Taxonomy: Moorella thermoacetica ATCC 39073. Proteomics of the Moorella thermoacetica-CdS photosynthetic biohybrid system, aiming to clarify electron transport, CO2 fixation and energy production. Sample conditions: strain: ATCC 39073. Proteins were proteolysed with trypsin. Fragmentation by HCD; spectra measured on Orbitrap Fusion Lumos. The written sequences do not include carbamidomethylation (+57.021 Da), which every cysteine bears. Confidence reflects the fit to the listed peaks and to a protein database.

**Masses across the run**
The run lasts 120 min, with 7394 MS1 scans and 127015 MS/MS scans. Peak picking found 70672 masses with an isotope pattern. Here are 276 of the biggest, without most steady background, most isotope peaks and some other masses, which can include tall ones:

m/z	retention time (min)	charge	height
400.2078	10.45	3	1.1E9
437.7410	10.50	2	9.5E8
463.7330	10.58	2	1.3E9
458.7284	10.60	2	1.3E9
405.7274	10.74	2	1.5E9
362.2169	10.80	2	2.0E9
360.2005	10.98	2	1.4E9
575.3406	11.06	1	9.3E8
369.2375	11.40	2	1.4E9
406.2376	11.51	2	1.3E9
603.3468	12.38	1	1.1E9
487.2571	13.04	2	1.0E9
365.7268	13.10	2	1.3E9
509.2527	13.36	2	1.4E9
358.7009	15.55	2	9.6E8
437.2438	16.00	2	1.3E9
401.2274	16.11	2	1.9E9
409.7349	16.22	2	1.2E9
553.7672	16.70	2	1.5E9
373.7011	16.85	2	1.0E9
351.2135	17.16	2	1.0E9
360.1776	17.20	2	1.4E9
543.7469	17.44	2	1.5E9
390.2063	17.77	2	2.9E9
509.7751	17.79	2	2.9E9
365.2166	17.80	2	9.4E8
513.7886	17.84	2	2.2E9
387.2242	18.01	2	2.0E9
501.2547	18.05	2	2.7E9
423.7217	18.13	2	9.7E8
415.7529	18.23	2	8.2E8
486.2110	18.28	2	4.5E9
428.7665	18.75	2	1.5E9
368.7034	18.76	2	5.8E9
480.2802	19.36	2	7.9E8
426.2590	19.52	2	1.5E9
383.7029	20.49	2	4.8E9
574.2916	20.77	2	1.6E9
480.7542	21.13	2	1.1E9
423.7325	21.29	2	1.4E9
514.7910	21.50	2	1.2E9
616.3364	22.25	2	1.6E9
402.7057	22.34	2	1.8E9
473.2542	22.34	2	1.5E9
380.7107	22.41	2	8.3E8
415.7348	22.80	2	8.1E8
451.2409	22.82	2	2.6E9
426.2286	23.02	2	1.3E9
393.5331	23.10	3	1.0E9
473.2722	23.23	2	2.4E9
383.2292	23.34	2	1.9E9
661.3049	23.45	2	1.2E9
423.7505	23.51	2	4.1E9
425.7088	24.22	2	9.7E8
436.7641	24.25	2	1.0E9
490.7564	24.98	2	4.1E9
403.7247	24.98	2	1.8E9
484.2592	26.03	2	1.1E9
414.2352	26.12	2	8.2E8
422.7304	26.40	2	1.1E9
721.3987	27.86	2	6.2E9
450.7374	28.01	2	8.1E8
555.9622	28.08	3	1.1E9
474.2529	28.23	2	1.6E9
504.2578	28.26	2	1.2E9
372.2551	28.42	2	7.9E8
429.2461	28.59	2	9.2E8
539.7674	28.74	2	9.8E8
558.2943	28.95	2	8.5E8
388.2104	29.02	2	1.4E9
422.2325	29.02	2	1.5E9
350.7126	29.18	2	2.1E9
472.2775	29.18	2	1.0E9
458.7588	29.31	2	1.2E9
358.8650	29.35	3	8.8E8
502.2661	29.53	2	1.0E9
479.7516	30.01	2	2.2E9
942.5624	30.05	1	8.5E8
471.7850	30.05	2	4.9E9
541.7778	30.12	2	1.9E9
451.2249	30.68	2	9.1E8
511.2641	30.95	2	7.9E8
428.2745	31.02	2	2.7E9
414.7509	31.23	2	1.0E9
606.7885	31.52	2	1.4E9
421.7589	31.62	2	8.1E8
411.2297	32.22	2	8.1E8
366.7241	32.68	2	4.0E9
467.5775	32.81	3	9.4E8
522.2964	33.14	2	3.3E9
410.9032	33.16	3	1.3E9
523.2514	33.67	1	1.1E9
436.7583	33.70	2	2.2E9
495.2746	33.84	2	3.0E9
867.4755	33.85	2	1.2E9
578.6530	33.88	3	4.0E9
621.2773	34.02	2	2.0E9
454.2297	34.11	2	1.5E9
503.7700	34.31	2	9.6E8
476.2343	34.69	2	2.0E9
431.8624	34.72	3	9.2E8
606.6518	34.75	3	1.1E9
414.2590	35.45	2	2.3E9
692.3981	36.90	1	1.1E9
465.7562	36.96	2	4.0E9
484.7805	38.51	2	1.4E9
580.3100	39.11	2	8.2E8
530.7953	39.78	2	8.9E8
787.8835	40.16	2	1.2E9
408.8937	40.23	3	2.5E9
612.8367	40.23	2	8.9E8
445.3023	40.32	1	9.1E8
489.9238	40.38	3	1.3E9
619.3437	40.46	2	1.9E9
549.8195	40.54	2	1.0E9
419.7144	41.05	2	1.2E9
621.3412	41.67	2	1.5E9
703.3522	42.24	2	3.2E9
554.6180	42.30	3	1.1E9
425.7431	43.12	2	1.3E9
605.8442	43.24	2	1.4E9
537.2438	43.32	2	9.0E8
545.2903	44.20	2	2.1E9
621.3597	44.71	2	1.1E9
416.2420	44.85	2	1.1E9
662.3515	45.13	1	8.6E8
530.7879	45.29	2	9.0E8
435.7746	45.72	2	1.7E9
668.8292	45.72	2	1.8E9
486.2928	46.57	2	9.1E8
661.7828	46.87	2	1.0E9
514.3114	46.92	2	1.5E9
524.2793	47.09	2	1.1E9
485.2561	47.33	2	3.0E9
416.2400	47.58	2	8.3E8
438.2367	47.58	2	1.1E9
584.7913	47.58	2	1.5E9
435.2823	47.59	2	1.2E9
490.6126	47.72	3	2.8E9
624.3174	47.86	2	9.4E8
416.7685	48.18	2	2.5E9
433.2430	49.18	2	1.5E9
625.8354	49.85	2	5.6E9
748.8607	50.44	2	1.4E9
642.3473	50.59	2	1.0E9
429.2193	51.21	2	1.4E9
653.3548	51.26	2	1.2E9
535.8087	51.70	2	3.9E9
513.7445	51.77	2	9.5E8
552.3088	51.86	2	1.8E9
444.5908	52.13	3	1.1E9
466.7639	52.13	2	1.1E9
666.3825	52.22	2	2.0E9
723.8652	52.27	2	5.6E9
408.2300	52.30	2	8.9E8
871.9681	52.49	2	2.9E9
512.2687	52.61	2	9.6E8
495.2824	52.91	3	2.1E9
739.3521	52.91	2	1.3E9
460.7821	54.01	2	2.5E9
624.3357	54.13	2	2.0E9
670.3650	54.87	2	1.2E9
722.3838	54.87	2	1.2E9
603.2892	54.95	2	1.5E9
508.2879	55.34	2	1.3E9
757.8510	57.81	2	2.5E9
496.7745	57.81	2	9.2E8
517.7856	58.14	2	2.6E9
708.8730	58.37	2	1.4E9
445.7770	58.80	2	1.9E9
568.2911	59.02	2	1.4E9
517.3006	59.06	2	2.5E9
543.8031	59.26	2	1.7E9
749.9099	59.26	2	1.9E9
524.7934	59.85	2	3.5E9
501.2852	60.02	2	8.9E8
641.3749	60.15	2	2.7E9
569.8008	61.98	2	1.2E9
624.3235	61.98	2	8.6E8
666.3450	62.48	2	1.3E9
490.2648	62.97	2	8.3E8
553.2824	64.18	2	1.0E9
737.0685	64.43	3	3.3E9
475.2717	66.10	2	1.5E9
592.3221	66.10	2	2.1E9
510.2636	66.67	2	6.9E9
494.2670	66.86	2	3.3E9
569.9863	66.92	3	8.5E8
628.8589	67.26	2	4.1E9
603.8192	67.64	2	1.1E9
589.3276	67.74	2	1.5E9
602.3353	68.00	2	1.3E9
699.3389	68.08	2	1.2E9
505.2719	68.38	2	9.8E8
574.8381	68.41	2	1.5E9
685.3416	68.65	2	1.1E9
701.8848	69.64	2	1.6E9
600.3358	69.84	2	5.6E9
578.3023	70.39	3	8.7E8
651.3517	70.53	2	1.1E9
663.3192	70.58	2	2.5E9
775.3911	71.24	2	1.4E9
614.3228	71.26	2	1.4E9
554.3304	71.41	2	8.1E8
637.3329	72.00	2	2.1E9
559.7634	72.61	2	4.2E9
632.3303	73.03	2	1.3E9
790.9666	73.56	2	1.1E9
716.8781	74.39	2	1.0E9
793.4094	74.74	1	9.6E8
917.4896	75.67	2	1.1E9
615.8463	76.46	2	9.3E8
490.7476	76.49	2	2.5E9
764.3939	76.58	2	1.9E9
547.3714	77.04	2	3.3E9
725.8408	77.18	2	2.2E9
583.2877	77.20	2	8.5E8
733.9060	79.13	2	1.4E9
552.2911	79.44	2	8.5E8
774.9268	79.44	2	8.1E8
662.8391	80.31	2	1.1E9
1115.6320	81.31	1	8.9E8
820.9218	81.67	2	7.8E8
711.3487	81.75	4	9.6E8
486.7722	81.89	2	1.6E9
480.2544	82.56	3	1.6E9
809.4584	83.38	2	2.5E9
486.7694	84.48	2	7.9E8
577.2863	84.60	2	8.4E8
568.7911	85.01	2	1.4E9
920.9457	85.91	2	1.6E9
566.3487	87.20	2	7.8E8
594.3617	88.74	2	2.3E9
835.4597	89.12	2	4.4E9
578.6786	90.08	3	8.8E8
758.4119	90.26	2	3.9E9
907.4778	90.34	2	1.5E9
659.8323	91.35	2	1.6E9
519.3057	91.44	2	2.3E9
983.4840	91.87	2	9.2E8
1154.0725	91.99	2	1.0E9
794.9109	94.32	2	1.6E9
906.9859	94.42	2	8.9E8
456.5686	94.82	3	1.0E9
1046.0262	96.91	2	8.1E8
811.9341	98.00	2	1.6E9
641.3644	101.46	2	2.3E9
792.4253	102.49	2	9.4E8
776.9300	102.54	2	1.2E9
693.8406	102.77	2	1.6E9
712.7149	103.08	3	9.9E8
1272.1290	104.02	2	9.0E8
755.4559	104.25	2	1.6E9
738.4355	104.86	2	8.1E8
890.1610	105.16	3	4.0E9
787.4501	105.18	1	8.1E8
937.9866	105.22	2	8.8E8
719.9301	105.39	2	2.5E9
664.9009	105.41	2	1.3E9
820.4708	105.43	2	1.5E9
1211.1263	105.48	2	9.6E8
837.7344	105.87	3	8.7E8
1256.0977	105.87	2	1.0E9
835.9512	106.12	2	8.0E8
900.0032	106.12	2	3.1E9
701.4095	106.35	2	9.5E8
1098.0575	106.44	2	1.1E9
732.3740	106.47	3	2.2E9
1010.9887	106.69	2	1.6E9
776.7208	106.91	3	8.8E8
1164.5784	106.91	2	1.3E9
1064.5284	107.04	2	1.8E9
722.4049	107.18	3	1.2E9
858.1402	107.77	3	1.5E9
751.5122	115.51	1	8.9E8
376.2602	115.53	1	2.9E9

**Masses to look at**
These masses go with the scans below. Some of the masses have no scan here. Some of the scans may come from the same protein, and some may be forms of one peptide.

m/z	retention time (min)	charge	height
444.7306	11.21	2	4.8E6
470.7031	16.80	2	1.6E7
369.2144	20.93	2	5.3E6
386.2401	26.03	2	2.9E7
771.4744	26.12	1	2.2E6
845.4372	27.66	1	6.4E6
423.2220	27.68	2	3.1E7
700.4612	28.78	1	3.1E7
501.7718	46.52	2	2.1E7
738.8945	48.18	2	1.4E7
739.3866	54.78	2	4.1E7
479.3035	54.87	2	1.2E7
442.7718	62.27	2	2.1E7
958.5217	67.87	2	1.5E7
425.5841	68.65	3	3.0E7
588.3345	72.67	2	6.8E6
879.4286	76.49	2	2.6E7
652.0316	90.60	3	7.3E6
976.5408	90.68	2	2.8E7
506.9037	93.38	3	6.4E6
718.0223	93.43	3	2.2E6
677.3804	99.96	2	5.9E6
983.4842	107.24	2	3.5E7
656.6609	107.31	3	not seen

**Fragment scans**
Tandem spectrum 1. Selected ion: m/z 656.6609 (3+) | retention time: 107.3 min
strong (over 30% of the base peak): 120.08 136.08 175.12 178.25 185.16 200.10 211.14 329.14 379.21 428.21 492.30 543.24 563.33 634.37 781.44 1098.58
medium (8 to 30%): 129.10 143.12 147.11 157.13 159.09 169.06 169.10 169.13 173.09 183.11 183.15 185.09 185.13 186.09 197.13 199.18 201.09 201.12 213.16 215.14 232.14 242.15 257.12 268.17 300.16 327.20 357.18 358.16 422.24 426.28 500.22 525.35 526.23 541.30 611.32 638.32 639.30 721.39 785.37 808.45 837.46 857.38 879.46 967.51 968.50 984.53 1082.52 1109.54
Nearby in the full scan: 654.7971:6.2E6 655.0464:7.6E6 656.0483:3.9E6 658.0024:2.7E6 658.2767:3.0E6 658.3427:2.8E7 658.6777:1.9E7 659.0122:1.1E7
Fragment assignments:
mz,ion
175.12,y1 +R
232.14,y2 +G
379.21,y3 +F
492.30,y4 +L
563.33,y5 +A
634.37,y6 +A
781.44,y7 +F
967.51,y9 +GE
1082.52,y10 +D
200.10,b2 +AQ
329.14,b3 +E
428.21,b4 +V
541.30,b5 +I
785.37,b7 +ED
357.18,int(QEV)
358.16,int(IED)
120.08,immonium F
Best match: AQEVIEDVDGEFAALFGR picked at isotope +2
Assignment confidence: 0.99

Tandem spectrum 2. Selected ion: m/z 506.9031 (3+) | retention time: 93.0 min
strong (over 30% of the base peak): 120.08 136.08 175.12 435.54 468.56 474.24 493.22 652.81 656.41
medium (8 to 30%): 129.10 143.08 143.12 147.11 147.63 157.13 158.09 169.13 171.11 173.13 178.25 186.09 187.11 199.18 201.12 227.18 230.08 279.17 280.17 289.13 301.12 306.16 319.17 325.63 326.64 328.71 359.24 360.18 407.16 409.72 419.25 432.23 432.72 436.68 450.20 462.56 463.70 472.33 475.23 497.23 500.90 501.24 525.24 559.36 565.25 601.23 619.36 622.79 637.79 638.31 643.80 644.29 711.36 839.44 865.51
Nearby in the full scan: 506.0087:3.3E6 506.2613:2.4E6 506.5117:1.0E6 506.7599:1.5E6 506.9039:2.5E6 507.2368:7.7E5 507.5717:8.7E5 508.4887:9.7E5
Fragment assignments: none made
Best match: none found

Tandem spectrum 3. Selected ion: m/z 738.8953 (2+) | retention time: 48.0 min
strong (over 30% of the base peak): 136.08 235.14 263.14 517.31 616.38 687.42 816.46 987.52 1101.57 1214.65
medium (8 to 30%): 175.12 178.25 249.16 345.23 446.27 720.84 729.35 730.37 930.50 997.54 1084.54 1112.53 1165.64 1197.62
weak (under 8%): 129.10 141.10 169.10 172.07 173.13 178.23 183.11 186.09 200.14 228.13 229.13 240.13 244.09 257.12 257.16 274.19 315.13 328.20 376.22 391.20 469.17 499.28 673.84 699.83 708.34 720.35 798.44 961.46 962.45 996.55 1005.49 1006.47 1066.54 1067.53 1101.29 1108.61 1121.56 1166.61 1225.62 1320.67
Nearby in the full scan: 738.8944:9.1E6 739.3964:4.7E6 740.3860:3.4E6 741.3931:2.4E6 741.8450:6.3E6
Fragment assignments:
mz,ion
175.12,y1 +R
274.19,y2 +V
345.23,y3 +A
446.27,y4 +T
517.31,y5 +A
616.38,y6 +V
687.42,y7 +A
816.46,y8 +E
930.50,y9 +N
987.52,y10 +G
1101.57,y11 +N
1214.65,y12 +L
263.14,b2 +VY
376.22,b3 +L
257.16,y2-NH3
328.20,y3-NH3
798.44,y8-H2O
1084.54,y11-NH3
1197.62,y12-NH3
235.14,a2
172.07,int(NG)
200.14,int(LN-CO)
228.13,int(LN)
244.09,int(NE)
391.20,int(YLN)
136.08,immonium Y
Best match: VYLNGNEAVATAVR
Assignment confidence: 0.99

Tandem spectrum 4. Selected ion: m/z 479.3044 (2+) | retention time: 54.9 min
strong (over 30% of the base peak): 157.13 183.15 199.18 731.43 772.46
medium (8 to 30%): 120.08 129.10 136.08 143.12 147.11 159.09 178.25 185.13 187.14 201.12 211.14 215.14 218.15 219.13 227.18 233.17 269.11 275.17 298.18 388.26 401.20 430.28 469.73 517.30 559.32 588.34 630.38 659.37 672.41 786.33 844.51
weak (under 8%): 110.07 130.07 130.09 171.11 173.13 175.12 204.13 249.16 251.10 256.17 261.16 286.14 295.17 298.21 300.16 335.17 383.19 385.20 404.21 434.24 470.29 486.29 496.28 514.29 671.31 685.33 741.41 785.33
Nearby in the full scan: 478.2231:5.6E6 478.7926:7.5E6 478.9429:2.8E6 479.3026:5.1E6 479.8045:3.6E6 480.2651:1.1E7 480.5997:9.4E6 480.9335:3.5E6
Fragment assignments:
mz,ion
147.11,y1 +K
218.15,y2 +A
388.26,y4 +GI
517.30,y5 +E
630.38,y6 +I
731.43,y7 +T
844.51,y8 +I
227.18,b2 +II
129.10,y1-H2O
130.09,y1-NH3
201.12,y2-NH3
199.18,a2
470.29,precursor-H2O++
300.16,int(IEG)
401.20,int(TIEG)
Best match: IITIEGIAK
Assignment confidence: 0.99
Probably mixed in: AILAALEAGK (2+, m/z 478.79): b2 185.13, y2 204.13, y3 275.17, b3 298.21, y4 404.21, y6 588.34, y7 659.37, y8 772.46

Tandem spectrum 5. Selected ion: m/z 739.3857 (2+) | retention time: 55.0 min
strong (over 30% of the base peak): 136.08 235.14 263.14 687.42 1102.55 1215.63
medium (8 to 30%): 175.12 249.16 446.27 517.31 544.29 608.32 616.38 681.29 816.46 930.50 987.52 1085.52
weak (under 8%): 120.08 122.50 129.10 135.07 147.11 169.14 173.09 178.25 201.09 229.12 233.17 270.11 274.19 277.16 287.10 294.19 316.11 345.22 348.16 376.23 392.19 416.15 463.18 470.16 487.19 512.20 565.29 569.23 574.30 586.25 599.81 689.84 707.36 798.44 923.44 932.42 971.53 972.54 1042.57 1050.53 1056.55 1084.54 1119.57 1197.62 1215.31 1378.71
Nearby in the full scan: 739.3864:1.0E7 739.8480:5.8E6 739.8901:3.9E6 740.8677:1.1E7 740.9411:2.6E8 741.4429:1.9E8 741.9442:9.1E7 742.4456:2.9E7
Against scan 3, the neutral mass is about 0.98 Da heavier. The peaks in common include scan 3's y3, y4, y5, y6, y7, y8, y9 and y10. Shifted by that mass: that scan's y11 to 1102.55, y12 to 1215.63.
Fragment assignments:
mz,ion
175.12,y1 +R
274.19,y2 +V
345.22,y3 +A
446.27,y4 +T
517.31,y5 +A
616.38,y6 +V
687.42,y7 +A
816.46,y8 +E
930.50,y9 +N
987.52,y10 +G
1102.55,y11 +N(deam)
1215.63,y12 +L
608.32,y12++
263.14,b2 +VY
798.44,y8-H2O
1084.54,y11-H2O
1085.52,y11-NH3
1197.62,y12-H2O
235.14,a2
201.09,int(EA)
392.19,int(YLN(deam))
136.08,immonium Y
Best match: VYLN(deam)GNEAVATAVR
Assignment confidence: 0.99

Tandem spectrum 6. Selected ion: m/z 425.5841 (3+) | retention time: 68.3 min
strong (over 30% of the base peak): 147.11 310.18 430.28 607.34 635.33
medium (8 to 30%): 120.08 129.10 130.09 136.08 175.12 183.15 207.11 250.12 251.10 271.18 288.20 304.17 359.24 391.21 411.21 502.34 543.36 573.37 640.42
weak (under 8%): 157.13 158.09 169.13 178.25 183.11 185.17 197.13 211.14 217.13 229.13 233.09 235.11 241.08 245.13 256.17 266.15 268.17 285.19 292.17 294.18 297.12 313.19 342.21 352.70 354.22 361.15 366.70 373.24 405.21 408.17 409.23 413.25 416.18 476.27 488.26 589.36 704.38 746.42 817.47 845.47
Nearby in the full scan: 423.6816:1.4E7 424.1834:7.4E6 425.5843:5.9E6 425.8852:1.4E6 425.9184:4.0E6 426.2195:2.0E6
Fragment assignments:
mz,ion
175.12,y1 +R
288.20,y2 +L
359.24,y3 +A
430.28,y4 +A
543.36,y5 +I
640.42,y6 +P
235.11,b2 +SF
391.21,b3 +R
488.26,b4 +P
635.33,b5 +F
366.70,b6++ +P
845.47,b7 +I
158.09,y1-NH3
271.18,y2-NH3
342.21,y3-NH3
413.25,y4-NH3
207.11,a2
607.34,a5
817.47,a7
183.15,int(PI-CO)
211.14,int(PI)
217.13,int(PF-CO)
245.13,int(PF)
256.17,int(IAA)
120.08,immonium F
Best match: SFRPFPIAALR
Assignment confidence: 0.99

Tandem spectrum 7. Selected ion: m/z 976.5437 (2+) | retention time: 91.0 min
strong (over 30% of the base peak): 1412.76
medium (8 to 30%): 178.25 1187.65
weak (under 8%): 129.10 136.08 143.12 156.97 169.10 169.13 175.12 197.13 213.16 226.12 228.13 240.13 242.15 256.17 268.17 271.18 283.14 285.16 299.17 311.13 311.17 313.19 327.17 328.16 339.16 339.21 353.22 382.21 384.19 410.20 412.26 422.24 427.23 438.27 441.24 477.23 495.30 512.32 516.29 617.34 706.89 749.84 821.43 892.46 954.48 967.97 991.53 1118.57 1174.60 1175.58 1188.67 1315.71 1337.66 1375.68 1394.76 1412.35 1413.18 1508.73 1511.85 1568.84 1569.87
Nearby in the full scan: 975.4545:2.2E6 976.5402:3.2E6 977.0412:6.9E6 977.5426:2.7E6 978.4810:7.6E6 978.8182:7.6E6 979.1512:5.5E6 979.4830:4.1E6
Fragment assignments:
mz,ion
175.12,y1 +R
516.29,y6
617.34,y7 +T
821.43,y9 +GF
892.46,y10 +A
991.53,y11 +V
1187.65,y13 +PV
1315.71,y15 +GA
1412.76,y16 +P
706.89,y16++
1511.85,y17 +V
1568.84,y18 +G
256.17,b3 +AAL
441.24,b5 +QG
1188.67,b14
1394.76,y16-H2O
169.10,int(AP)
169.13,int(VP-CO)
197.13,int(VP)
226.12,int(PGA)
228.13,int(VAG)
242.15,int(LQ)
268.17,int(APV)
285.16,int(QGV)
299.17,int(LQG)
311.17,int(GVPG)
313.19,int(ALQ)
382.21,int(QGVP)
422.24,int(PGAPV)
Best match: AALQGVPGAPVVAGFTGGLGGR
Assignment confidence: 0.99

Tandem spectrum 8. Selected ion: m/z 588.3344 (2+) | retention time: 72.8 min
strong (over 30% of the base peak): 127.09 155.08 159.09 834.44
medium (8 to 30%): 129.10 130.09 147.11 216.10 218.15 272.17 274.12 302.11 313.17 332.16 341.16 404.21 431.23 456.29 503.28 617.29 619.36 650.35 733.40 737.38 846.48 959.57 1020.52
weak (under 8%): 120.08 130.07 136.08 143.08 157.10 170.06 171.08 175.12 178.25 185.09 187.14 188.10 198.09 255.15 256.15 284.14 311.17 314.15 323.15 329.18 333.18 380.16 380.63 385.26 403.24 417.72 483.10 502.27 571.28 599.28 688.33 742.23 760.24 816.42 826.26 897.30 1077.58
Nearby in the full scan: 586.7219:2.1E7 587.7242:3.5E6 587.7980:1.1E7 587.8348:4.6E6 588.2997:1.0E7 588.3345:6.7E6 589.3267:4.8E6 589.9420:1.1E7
Fragment assignments: none made
Best match: no reliable match
Several fragments fit a peptide of similar m/z: GPWPSFVADAK (2+, m/z 587.80): y1 147.11, b2 155.08, y2 218.15, y3 333.18, b3 341.16, y4 404.21, y5 503.28, y6 650.35, y7 737.38, y8 834.44, y9 1020.52

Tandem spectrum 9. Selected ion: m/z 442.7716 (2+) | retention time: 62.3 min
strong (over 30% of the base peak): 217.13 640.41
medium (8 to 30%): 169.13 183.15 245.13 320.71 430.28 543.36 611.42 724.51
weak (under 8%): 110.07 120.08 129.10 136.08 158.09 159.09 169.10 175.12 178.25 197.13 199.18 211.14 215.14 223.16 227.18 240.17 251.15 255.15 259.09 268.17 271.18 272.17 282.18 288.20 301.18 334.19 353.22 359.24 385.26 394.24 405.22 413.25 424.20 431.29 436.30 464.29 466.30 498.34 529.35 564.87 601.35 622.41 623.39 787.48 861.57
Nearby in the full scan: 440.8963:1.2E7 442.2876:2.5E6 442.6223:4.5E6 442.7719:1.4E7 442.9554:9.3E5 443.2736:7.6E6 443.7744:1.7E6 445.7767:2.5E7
Relative to scan 6, the neutral mass is about 390.20 Da lighter. Shared peaks include that scan's y1, y2, y3, y4, y5 and y6. Moved by the same mass: that scan's b5 to 245.13 (b2 here).
Fragment assignments:
mz,ion
175.12,y1 +R
288.20,y2 +L
359.24,y3 +A
430.28,y4 +A
543.36,y5 +I
640.41,y6 +P
320.71,y6++
787.48,y7 +F
394.24,y7++
245.13,b2 +PF
158.09,y1-NH3
271.18,y2-NH3
413.25,y4-NH3
623.39,y6-NH3
217.13,a2
183.15,int(PI-CO)
211.14,int(PI)
282.18,int(PIA)
353.22,int(PIAA)
466.30,int(PIAAL)
120.08,immonium F
Best match: PFPIAALR
Assignment confidence: 0.99

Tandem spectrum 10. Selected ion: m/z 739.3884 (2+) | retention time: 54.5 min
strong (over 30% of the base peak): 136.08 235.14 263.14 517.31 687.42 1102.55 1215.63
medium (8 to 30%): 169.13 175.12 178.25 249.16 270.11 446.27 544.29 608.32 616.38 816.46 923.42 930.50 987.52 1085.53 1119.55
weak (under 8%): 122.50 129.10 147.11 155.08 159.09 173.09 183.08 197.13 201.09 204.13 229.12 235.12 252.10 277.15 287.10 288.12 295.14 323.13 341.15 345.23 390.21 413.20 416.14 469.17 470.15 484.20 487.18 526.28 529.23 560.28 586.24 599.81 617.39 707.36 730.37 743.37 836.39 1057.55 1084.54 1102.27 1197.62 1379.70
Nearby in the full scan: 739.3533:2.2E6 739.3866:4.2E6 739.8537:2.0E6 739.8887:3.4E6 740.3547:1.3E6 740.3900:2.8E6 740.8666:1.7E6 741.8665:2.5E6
Same precursor as scan 5 and at about the same time. Recurring here: scan 5's y6, y7, y8, y9, y10, y11, y12 and y12++.
Fragment assignments:
mz,ion
175.12,y1 +R
345.23,y3 +AV
446.27,y4 +T
517.31,y5 +A
616.38,y6 +V
687.42,y7 +A
816.46,y8 +E
930.50,y9 +N
987.52,y10 +G
1102.55,y11 +N(deam)
1215.63,y12 +L
608.32,y12++
263.14,b2 +VY
1084.54,y11-H2O
1085.53,y11-NH3
1197.62,y12-H2O
599.81,y12-NH3++
235.14,a2
155.08,int(AT-H2O)
173.09,int(AT)
183.08,int(EA-H2O)
201.09,int(EA)
229.12,int(LN(deam))
249.16,int(YL-CO)
277.15,int(YL)
287.10,int(N(deam)GN)
416.14,int(N(deam)GNE)
136.08,immonium Y
Best match: VYLN(deam)GNEAVATAVR
Assignment confidence: 0.90

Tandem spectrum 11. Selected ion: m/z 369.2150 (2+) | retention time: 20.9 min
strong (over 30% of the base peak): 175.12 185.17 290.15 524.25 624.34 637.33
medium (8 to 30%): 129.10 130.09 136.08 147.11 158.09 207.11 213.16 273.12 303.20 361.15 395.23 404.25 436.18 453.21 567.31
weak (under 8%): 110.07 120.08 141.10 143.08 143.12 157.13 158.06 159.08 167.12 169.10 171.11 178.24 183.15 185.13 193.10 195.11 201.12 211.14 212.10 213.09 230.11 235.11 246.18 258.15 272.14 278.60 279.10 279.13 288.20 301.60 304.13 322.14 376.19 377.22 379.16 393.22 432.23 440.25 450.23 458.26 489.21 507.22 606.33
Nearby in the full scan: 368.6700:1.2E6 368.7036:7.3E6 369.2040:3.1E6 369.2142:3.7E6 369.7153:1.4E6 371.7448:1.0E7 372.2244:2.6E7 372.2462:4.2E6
Fragment assignments:
mz,ion
147.11,y1 +K
246.18,y2 +V
303.20,y3 +G
404.25,y4 +T
567.31,y5 +Y
624.34,y6 +G
171.11,b2 +LG
129.10,y1-H2O
130.09,y1-NH3
606.33,y6-H2O
143.12,a2
258.15,int(TGV)
304.13,int(GYT-H2O)
322.14,int(GYT)
379.16,int(GYTG)
136.08,immonium Y
Best match: LGYTGVK
Assignment confidence: 0.98

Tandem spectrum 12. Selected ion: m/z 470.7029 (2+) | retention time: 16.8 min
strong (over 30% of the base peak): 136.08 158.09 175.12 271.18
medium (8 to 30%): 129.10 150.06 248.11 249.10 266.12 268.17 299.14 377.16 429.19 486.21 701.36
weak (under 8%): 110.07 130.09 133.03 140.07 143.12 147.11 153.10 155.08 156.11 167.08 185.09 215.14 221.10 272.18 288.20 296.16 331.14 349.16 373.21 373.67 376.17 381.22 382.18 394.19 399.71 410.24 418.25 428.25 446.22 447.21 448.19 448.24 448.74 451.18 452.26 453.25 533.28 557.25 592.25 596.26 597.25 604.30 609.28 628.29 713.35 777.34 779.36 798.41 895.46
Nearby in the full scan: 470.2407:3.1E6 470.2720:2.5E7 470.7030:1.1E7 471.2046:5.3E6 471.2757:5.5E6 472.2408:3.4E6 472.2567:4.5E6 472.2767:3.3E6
Fragment assignments:
mz,ion
150.06,y1 +M
349.16,y3 +QA
486.21,y4 +H
777.34,y6 +YQ
592.25,b4
331.14,y3-H2O
597.25,y5-NH3
299.14,a2
394.19,int(QHQ)
429.19,int(YQH)
557.25,int(YQHQ)
110.07,immonium H
136.08,immonium Y
Best match: YYQHQAM
Assignment confidence: 0.50

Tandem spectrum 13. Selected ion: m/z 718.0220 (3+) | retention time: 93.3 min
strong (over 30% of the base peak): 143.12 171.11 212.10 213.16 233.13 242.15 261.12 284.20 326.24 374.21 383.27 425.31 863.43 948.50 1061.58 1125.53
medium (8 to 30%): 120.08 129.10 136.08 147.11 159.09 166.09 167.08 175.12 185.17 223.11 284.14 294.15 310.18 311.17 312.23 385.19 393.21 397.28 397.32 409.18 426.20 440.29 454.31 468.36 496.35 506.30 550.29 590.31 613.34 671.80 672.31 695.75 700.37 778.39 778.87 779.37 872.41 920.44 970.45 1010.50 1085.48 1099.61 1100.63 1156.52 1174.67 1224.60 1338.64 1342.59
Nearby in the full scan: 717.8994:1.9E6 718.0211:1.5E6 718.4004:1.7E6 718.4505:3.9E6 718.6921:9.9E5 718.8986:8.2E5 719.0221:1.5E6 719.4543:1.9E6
Fragment assignments:
mz,ion
175.12,y1 +R
590.31,y5
970.45,y8 +HQD
1085.48,y9 +D
1156.52,y10 +A
1342.59,y11 +W
671.80,y11++
778.87,y13++ +TI
920.44,y15++ +PW
171.11,b2 +GL
242.15,b3 +A
143.12,a2
159.09,immonium W
672.31,y11++ 13C
779.37,y13++ 13C
Best match: GLAAPWTIWADHQDAIACR
Assignment confidence: 0.99
Probably mixed in: PYLLGIDIGTSGTK (2+, m/z 717.90): y1 147.11, b2 261.12, b3 374.21, y8 778.39, y10 948.50, y11 1061.58, y12 1174.67

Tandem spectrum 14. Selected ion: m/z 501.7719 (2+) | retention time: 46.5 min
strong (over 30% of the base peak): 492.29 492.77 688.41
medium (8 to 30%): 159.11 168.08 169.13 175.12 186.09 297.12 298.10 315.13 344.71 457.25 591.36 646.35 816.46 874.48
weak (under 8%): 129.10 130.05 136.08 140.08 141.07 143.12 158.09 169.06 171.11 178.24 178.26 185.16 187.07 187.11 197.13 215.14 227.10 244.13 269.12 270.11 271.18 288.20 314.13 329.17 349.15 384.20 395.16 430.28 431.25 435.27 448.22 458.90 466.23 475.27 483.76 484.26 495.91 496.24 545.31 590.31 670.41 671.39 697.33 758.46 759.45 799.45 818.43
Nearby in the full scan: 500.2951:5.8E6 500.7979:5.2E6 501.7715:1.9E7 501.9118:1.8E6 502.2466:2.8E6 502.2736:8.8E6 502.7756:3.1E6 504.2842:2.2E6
Fragment assignments:
mz,ion
175.12,y1 +R
288.20,y2 +L
435.27,y3 +F
492.29,y4 +G
591.36,y5 +V
688.41,y6 +P
344.71,y6++
874.48,y8 +GE
186.09,b2 +QG
315.13,b3 +E
271.18,y2-NH3
475.27,y4-NH3
671.39,y6-NH3
799.45,y7-H2O
168.08,b2-H2O
169.06,b2-NH3
297.12,b3-H2O
298.10,b3-NH3
395.16,b4-NH3
697.33,b7-H2O
158.09,a2
492.77,precursor-H2O++
169.13,int(PV-CO)
187.07,int(GE)
197.13,int(PV)
227.10,int(EP)
Best match: QGEPVGFLR
Assignment confidence: 0.99

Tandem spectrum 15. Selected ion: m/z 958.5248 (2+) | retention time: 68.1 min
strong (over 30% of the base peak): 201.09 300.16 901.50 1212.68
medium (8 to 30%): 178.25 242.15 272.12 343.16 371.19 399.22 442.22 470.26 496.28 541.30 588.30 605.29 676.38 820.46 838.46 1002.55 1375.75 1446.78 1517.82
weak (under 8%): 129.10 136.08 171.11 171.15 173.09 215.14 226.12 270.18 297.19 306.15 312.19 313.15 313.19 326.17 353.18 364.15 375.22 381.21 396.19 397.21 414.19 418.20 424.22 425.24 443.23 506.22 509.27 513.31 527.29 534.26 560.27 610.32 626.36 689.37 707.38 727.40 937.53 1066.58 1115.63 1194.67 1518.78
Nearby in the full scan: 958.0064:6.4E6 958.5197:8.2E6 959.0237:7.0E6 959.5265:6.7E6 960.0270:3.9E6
Fragment assignments:
mz,ion
375.22,y3 +VEK
676.38,y6 +STI
901.50,y8 +PQ
1002.55,y9 +T
1115.63,y10 +I
1212.68,y11 +P
1375.75,y12 +Y
1446.78,y13 +A
1517.82,y14 +A
201.09,b2 +AE
300.16,b3 +V
399.22,b4 +V
470.26,b5 +A
541.30,b6 +A
129.10,y1-H2O
1194.67,y11-H2O
381.21,b4-H2O
173.09,a2
513.31,a6
171.11,int(VA)
215.14,int(IT)
226.12,int(PQ)
242.15,int(VAA)
270.18,int(VVA)
306.15,int(AAY)
312.19,int(PIT)
313.15,int(PQS)
527.29,int(PQSTI)
136.08,immonium Y
Best match: AEVVAAYPITPQSTIVEK
Assignment confidence: 0.99

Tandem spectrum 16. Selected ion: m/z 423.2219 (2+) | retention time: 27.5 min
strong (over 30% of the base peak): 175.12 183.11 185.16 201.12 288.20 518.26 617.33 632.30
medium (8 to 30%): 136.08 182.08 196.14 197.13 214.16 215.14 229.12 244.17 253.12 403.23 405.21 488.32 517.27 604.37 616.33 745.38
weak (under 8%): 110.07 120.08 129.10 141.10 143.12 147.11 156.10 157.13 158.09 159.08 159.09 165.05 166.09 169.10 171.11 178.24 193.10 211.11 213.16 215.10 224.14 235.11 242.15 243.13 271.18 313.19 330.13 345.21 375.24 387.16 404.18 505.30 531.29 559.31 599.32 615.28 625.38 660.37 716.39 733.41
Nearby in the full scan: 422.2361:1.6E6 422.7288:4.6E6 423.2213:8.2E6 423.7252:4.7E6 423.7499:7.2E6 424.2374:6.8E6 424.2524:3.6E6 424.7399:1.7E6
Fragment assignments:
mz,ion
175.12,y1 +R
288.20,y2 +L
403.23,y3 +D
518.26,y4 +D
617.33,y5 +V
716.39,y6 +V
229.12,b2 +EV
158.09,y1-NH3
271.18,y2-NH3
211.11,b2-H2O
201.12,a2
215.10,int(VD)
330.13,int(VDD)
Best match: EVVDDLR
Assignment confidence: 0.99

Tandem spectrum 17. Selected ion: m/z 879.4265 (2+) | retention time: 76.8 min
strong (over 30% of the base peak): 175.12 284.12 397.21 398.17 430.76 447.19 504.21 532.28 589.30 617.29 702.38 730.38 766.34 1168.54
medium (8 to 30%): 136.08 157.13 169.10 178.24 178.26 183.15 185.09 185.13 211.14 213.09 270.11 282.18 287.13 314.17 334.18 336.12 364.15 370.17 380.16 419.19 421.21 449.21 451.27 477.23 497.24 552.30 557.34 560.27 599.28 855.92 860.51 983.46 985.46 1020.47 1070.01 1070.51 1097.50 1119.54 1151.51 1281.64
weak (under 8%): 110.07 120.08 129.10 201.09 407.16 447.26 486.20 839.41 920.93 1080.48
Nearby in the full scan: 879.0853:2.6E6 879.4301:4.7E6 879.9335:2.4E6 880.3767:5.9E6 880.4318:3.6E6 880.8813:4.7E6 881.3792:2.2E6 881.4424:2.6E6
Fragment assignments:
mz,ion
175.12,y1 +R
451.27,y3 +YI
839.41,y7
983.46,y9 +GS
1097.50,y10 +N
1168.54,y11 +A
1281.64,y12 +I
185.13,b2 +IA
314.17,b3 +E
477.23,b4 +Y
1080.48,y10-NH3
1151.51,y11-NH3
157.13,a2
136.08,immonium Y
Best match: IAEYIANGSMAADYIR
Assignment confidence: 0.90

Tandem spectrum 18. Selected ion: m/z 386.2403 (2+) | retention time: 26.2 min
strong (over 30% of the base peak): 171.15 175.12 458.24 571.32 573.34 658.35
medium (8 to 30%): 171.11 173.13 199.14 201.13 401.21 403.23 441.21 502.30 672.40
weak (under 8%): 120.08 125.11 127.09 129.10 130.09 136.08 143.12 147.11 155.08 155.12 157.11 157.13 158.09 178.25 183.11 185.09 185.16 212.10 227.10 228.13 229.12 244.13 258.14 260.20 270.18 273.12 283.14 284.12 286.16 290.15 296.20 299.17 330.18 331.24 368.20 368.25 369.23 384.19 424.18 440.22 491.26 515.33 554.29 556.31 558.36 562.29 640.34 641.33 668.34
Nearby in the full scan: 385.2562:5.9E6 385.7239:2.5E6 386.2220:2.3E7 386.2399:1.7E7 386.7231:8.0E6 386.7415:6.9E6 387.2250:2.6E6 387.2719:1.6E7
Fragment assignments:
mz,ion
175.12,y1 +R
290.15,y2 +D
403.23,y3 +L
502.30,y4 +V
573.34,y5 +A
672.40,y6 +V
199.14,b2 +VV
270.18,b3 +A
157.11,y1-H2O
158.09,y1-NH3
273.12,y2-NH3
556.31,y5-NH3
171.15,a2
143.12,int(VA-CO)
171.11,int(VA)
201.13,int(LD-CO)
229.12,int(LD)
Best match: VVAVLDR
Assignment confidence: 0.99

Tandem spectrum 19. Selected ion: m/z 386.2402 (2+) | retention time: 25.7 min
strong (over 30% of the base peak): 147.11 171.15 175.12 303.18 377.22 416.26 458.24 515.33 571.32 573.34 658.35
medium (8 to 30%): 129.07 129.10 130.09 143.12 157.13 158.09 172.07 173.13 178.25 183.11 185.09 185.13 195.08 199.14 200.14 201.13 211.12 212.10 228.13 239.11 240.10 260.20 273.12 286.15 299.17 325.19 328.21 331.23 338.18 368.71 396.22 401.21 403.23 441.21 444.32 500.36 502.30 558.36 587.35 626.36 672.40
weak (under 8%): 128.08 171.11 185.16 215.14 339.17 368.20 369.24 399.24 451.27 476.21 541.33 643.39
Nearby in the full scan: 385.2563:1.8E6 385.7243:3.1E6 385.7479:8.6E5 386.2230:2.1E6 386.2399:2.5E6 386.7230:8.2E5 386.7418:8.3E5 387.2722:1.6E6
Same precursor as scan 18 and at about the same time. Shared peaks include scan 18's b2, y1, y3, y4, y5 and y6.
Fragment assignments:
mz,ion
175.12,y1 +R
403.23,y3 +LD
502.30,y4 +V
573.34,y5 +A
672.40,y6 +V
199.14,b2 +VV
158.09,y1-NH3
273.12,y2-NH3
171.15,a2
Best match: VVAVLDR
Assignment confidence: 0.98

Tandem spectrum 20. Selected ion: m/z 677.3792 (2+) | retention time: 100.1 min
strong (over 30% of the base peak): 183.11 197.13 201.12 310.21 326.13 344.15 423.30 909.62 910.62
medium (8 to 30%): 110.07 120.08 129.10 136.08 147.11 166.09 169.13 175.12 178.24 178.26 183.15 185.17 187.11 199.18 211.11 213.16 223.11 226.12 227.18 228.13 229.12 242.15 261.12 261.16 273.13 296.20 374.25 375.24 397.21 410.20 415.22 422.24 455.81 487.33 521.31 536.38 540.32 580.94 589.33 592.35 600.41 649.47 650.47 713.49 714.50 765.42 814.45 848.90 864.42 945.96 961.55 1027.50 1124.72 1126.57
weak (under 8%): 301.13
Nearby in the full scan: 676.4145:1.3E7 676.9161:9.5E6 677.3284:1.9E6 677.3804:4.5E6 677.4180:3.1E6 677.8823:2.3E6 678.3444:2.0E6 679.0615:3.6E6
Against scan 7, the neutral mass is about 598.33 Da lighter. Moved by the same mass: scan 7's y9 to 223.11 (y2 here), y13 to 589.33 (y6 here), y16 to 814.45 (y9 here).
Fragment assignments:
mz,ion
166.09,y1 +F
223.11,y2 +G
589.33,y6
814.45,y9 +PGA
540.32,b6
765.42,b9 +PGA
961.55,b11 +PV
120.08,immonium F
Best match: AALQGVPGAPVVAGF
Assignment confidence: 0.70

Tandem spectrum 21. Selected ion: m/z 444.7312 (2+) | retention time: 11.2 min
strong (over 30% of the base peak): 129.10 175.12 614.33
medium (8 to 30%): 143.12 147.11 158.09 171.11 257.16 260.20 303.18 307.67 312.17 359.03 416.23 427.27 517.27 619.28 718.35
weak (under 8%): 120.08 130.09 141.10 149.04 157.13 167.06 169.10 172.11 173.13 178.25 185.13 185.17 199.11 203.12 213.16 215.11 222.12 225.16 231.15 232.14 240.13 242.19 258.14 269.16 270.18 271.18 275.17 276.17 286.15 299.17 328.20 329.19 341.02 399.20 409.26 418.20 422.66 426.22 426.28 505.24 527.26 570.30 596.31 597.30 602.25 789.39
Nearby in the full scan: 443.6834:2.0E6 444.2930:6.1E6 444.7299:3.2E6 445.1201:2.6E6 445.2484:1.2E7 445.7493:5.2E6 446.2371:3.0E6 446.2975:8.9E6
Fragment assignments:
mz,ion
175.12,y1 +R
232.14,y2 +G
718.35,y7
789.39,y8 +A
171.11,b2 +VA
158.09,y1-NH3
215.11,y2-NH3
143.12,a2
Best match: VAAETGQGR
Assignment confidence: 0.40

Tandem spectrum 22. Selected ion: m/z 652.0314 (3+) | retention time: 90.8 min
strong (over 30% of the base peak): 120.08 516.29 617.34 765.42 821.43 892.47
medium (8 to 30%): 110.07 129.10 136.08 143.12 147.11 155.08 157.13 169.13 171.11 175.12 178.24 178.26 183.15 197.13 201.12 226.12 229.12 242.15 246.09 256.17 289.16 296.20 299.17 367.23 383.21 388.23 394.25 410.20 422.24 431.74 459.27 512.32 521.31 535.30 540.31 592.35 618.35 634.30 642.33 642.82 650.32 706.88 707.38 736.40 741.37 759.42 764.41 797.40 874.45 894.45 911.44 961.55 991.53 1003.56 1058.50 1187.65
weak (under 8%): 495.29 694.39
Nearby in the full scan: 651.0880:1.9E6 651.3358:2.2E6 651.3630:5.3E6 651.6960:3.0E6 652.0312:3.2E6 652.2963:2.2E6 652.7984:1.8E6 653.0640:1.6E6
Fragment assignments:
mz,ion
175.12,y1 +R
289.16,y3 +GG
459.27,y5 +GL
516.29,y6 +G
617.34,y7 +T
764.41,y8 +F
821.43,y9 +G
892.47,y10 +A
991.53,y11 +V
1187.65,y13 +PV
706.88,y16++ +PGA
256.17,b3 +AAL
540.31,b6 +QGV
694.39,b8 +PG
765.42,b9 +A
961.55,b11 +PV
874.45,y10-H2O
512.32,a6
143.12,int(VA-CO)
155.08,int(PG)
169.13,int(VP-CO)
171.11,int(VA)
197.13,int(VP)
226.12,int(PGA)
242.15,int(LQ)
296.20,int(PVV)
299.17,int(LQG)
367.23,int(APVV)
422.24,int(PGAPV)
521.31,int(PGAPVV)
120.08,immonium F
707.38,y16++ 13C
Best match: AALQGVPGAPVVAGFTGGLGGR picked at isotope +2
Assignment confidence: 0.99

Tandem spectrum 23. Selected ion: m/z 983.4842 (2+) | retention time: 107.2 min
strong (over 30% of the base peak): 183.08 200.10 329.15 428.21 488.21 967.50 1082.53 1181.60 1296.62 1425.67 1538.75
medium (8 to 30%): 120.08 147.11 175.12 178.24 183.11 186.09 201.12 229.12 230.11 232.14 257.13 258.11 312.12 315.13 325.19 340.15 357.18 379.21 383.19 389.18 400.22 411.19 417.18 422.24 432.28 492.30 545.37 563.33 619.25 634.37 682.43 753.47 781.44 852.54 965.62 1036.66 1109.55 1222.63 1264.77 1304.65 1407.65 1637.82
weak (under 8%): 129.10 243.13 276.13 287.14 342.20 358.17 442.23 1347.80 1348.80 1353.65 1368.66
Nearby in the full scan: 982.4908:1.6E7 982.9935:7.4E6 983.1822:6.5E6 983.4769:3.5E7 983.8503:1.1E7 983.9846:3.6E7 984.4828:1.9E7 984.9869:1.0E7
Fragment assignments:
mz,ion
175.12,y1 +R
232.14,y2 +G
379.21,y3 +F
492.30,y4 +L
563.33,y5 +A
634.37,y6 +A
781.44,y7 +F
967.50,y9 +GE
1082.53,y10 +D
1181.60,y11 +V
1296.62,y12 +D
1425.67,y13 +E
1538.75,y14 +I
1637.82,y15 +V
200.10,b2 +AQ
329.15,b3 +E
428.21,b4 +V
1407.65,y13-H2O
183.08,b2-NH3
312.12,b3-NH3
411.19,b4-NH3
400.22,a4
201.12,int(EV-CO)
229.12,int(EV)
243.13,int(IE)
258.11,int(QE)
342.20,int(EVI)
357.18,int(QEV)
120.08,immonium F
Best match: AQEVIEDVDGEFAALFGR
Assignment confidence: 0.99
Probably mixed in: QTGFAM(ox)LSSASVQEVMDLALVAHLATLK (3+, m/z 983.18): y1 147.11, b2 230.11, b3 287.14, y4 432.28, y5 545.37, y6 682.43, y7 753.47, y8 852.54, y10 1036.66, y12 1264.77

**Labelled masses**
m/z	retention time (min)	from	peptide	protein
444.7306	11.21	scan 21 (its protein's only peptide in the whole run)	VAAETGQGR (only a guess)	Methyltransferase (A0AAC9HFJ2), if the peptide is right (rests on one peptide)
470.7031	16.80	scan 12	YYQHQAM (uncertain)	Pyruvate ferredoxin oxidoreductase, alpha subunit (Q2RH67), if the peptide is right
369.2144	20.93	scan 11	LGYTGVK	(2Fe-2S)-binding protein (Q2RH33)
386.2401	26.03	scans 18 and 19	VVAVLDR	Pyruvate ferredoxin oxidoreductase, alpha subunit (Q2RH67)
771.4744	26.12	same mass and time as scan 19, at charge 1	VVAVLDR	Pyruvate ferredoxin oxidoreductase, alpha subunit (Q2RH67)
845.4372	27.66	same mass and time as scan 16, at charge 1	EVVDDLR	Pyruvate ferredoxin oxidoreductase, alpha subunit (Q2RH67)
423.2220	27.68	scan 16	EVVDDLR	Pyruvate ferredoxin oxidoreductase, alpha subunit (Q2RH67)
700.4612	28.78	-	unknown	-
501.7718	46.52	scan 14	QGEPVGFLR	Pyruvate ferredoxin oxidoreductase, alpha subunit (Q2RH67)
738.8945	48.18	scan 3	VYLNGNEAVATAVR	Pyruvate ferredoxin oxidoreductase, alpha subunit (Q2RH67)
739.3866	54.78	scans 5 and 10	VYLN(deam)GNEAVATAVR	Pyruvate ferredoxin oxidoreductase, alpha subunit (Q2RH67)
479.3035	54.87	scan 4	IITIEGIAK	(2Fe-2S)-binding protein (Q2RH33)
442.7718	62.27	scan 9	PFPIAALR	Pyruvate ferredoxin oxidoreductase, alpha subunit (Q2RH67)
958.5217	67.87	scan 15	AEVVAAYPITPQSTIVEK	Pyruvate ferredoxin oxidoreductase, alpha subunit (Q2RH67)
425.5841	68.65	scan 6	SFRPFPIAALR	Pyruvate ferredoxin oxidoreductase, alpha subunit (Q2RH67)
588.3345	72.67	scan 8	unknown	-
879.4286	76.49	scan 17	IAEYIANGSMAADYIR	Pyruvate ferredoxin oxidoreductase, alpha subunit (Q2RH67)
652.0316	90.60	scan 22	AALQGVPGAPVVAGFTGGLGGR picked at isotope +2	Pyruvate ferredoxin oxidoreductase, alpha subunit (Q2RH67)
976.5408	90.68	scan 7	AALQGVPGAPVVAGFTGGLGGR	Pyruvate ferredoxin oxidoreductase, alpha subunit (Q2RH67)
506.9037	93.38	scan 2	unknown	-
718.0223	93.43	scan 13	GLAAPWTIWADHQDAIACR	Pyruvate ferredoxin oxidoreductase, alpha subunit (Q2RH67)
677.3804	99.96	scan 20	AALQGVPGAPVVAGF (uncertain)	Pyruvate ferredoxin oxidoreductase, alpha subunit (Q2RH67), if the peptide is right
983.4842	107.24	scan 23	AQEVIEDVDGEFAALFGR	Pyruvate ferredoxin oxidoreductase, alpha subunit (Q2RH67)
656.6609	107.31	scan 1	AQEVIEDVDGEFAALFGR picked at isotope +2	Pyruvate ferredoxin oxidoreductase, alpha subunit (Q2RH67)

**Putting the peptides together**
- Scans 1, 3, 5, 6, 7, 9, 10, 13, 14, 15, 16, 17, 18, 19, 22 and 23: 11 peptides of Pyruvate ferredoxin oxidoreductase, alpha subunit (Moth_1922, Q2RH67). These scans cover residues 3-16, 20-53, 108-126, 229-246, 276-282, 284-292, 295-305, 313-319 and 335-356 of its 391 residues. Scans 12 and 20 may belong here too.
- Scans 4 and 11: 2 peptides of (2Fe-2S)-binding protein (Moth_1958, Q2RH33). These scans cover residues 32-38 and 73-81 of its 153 residues.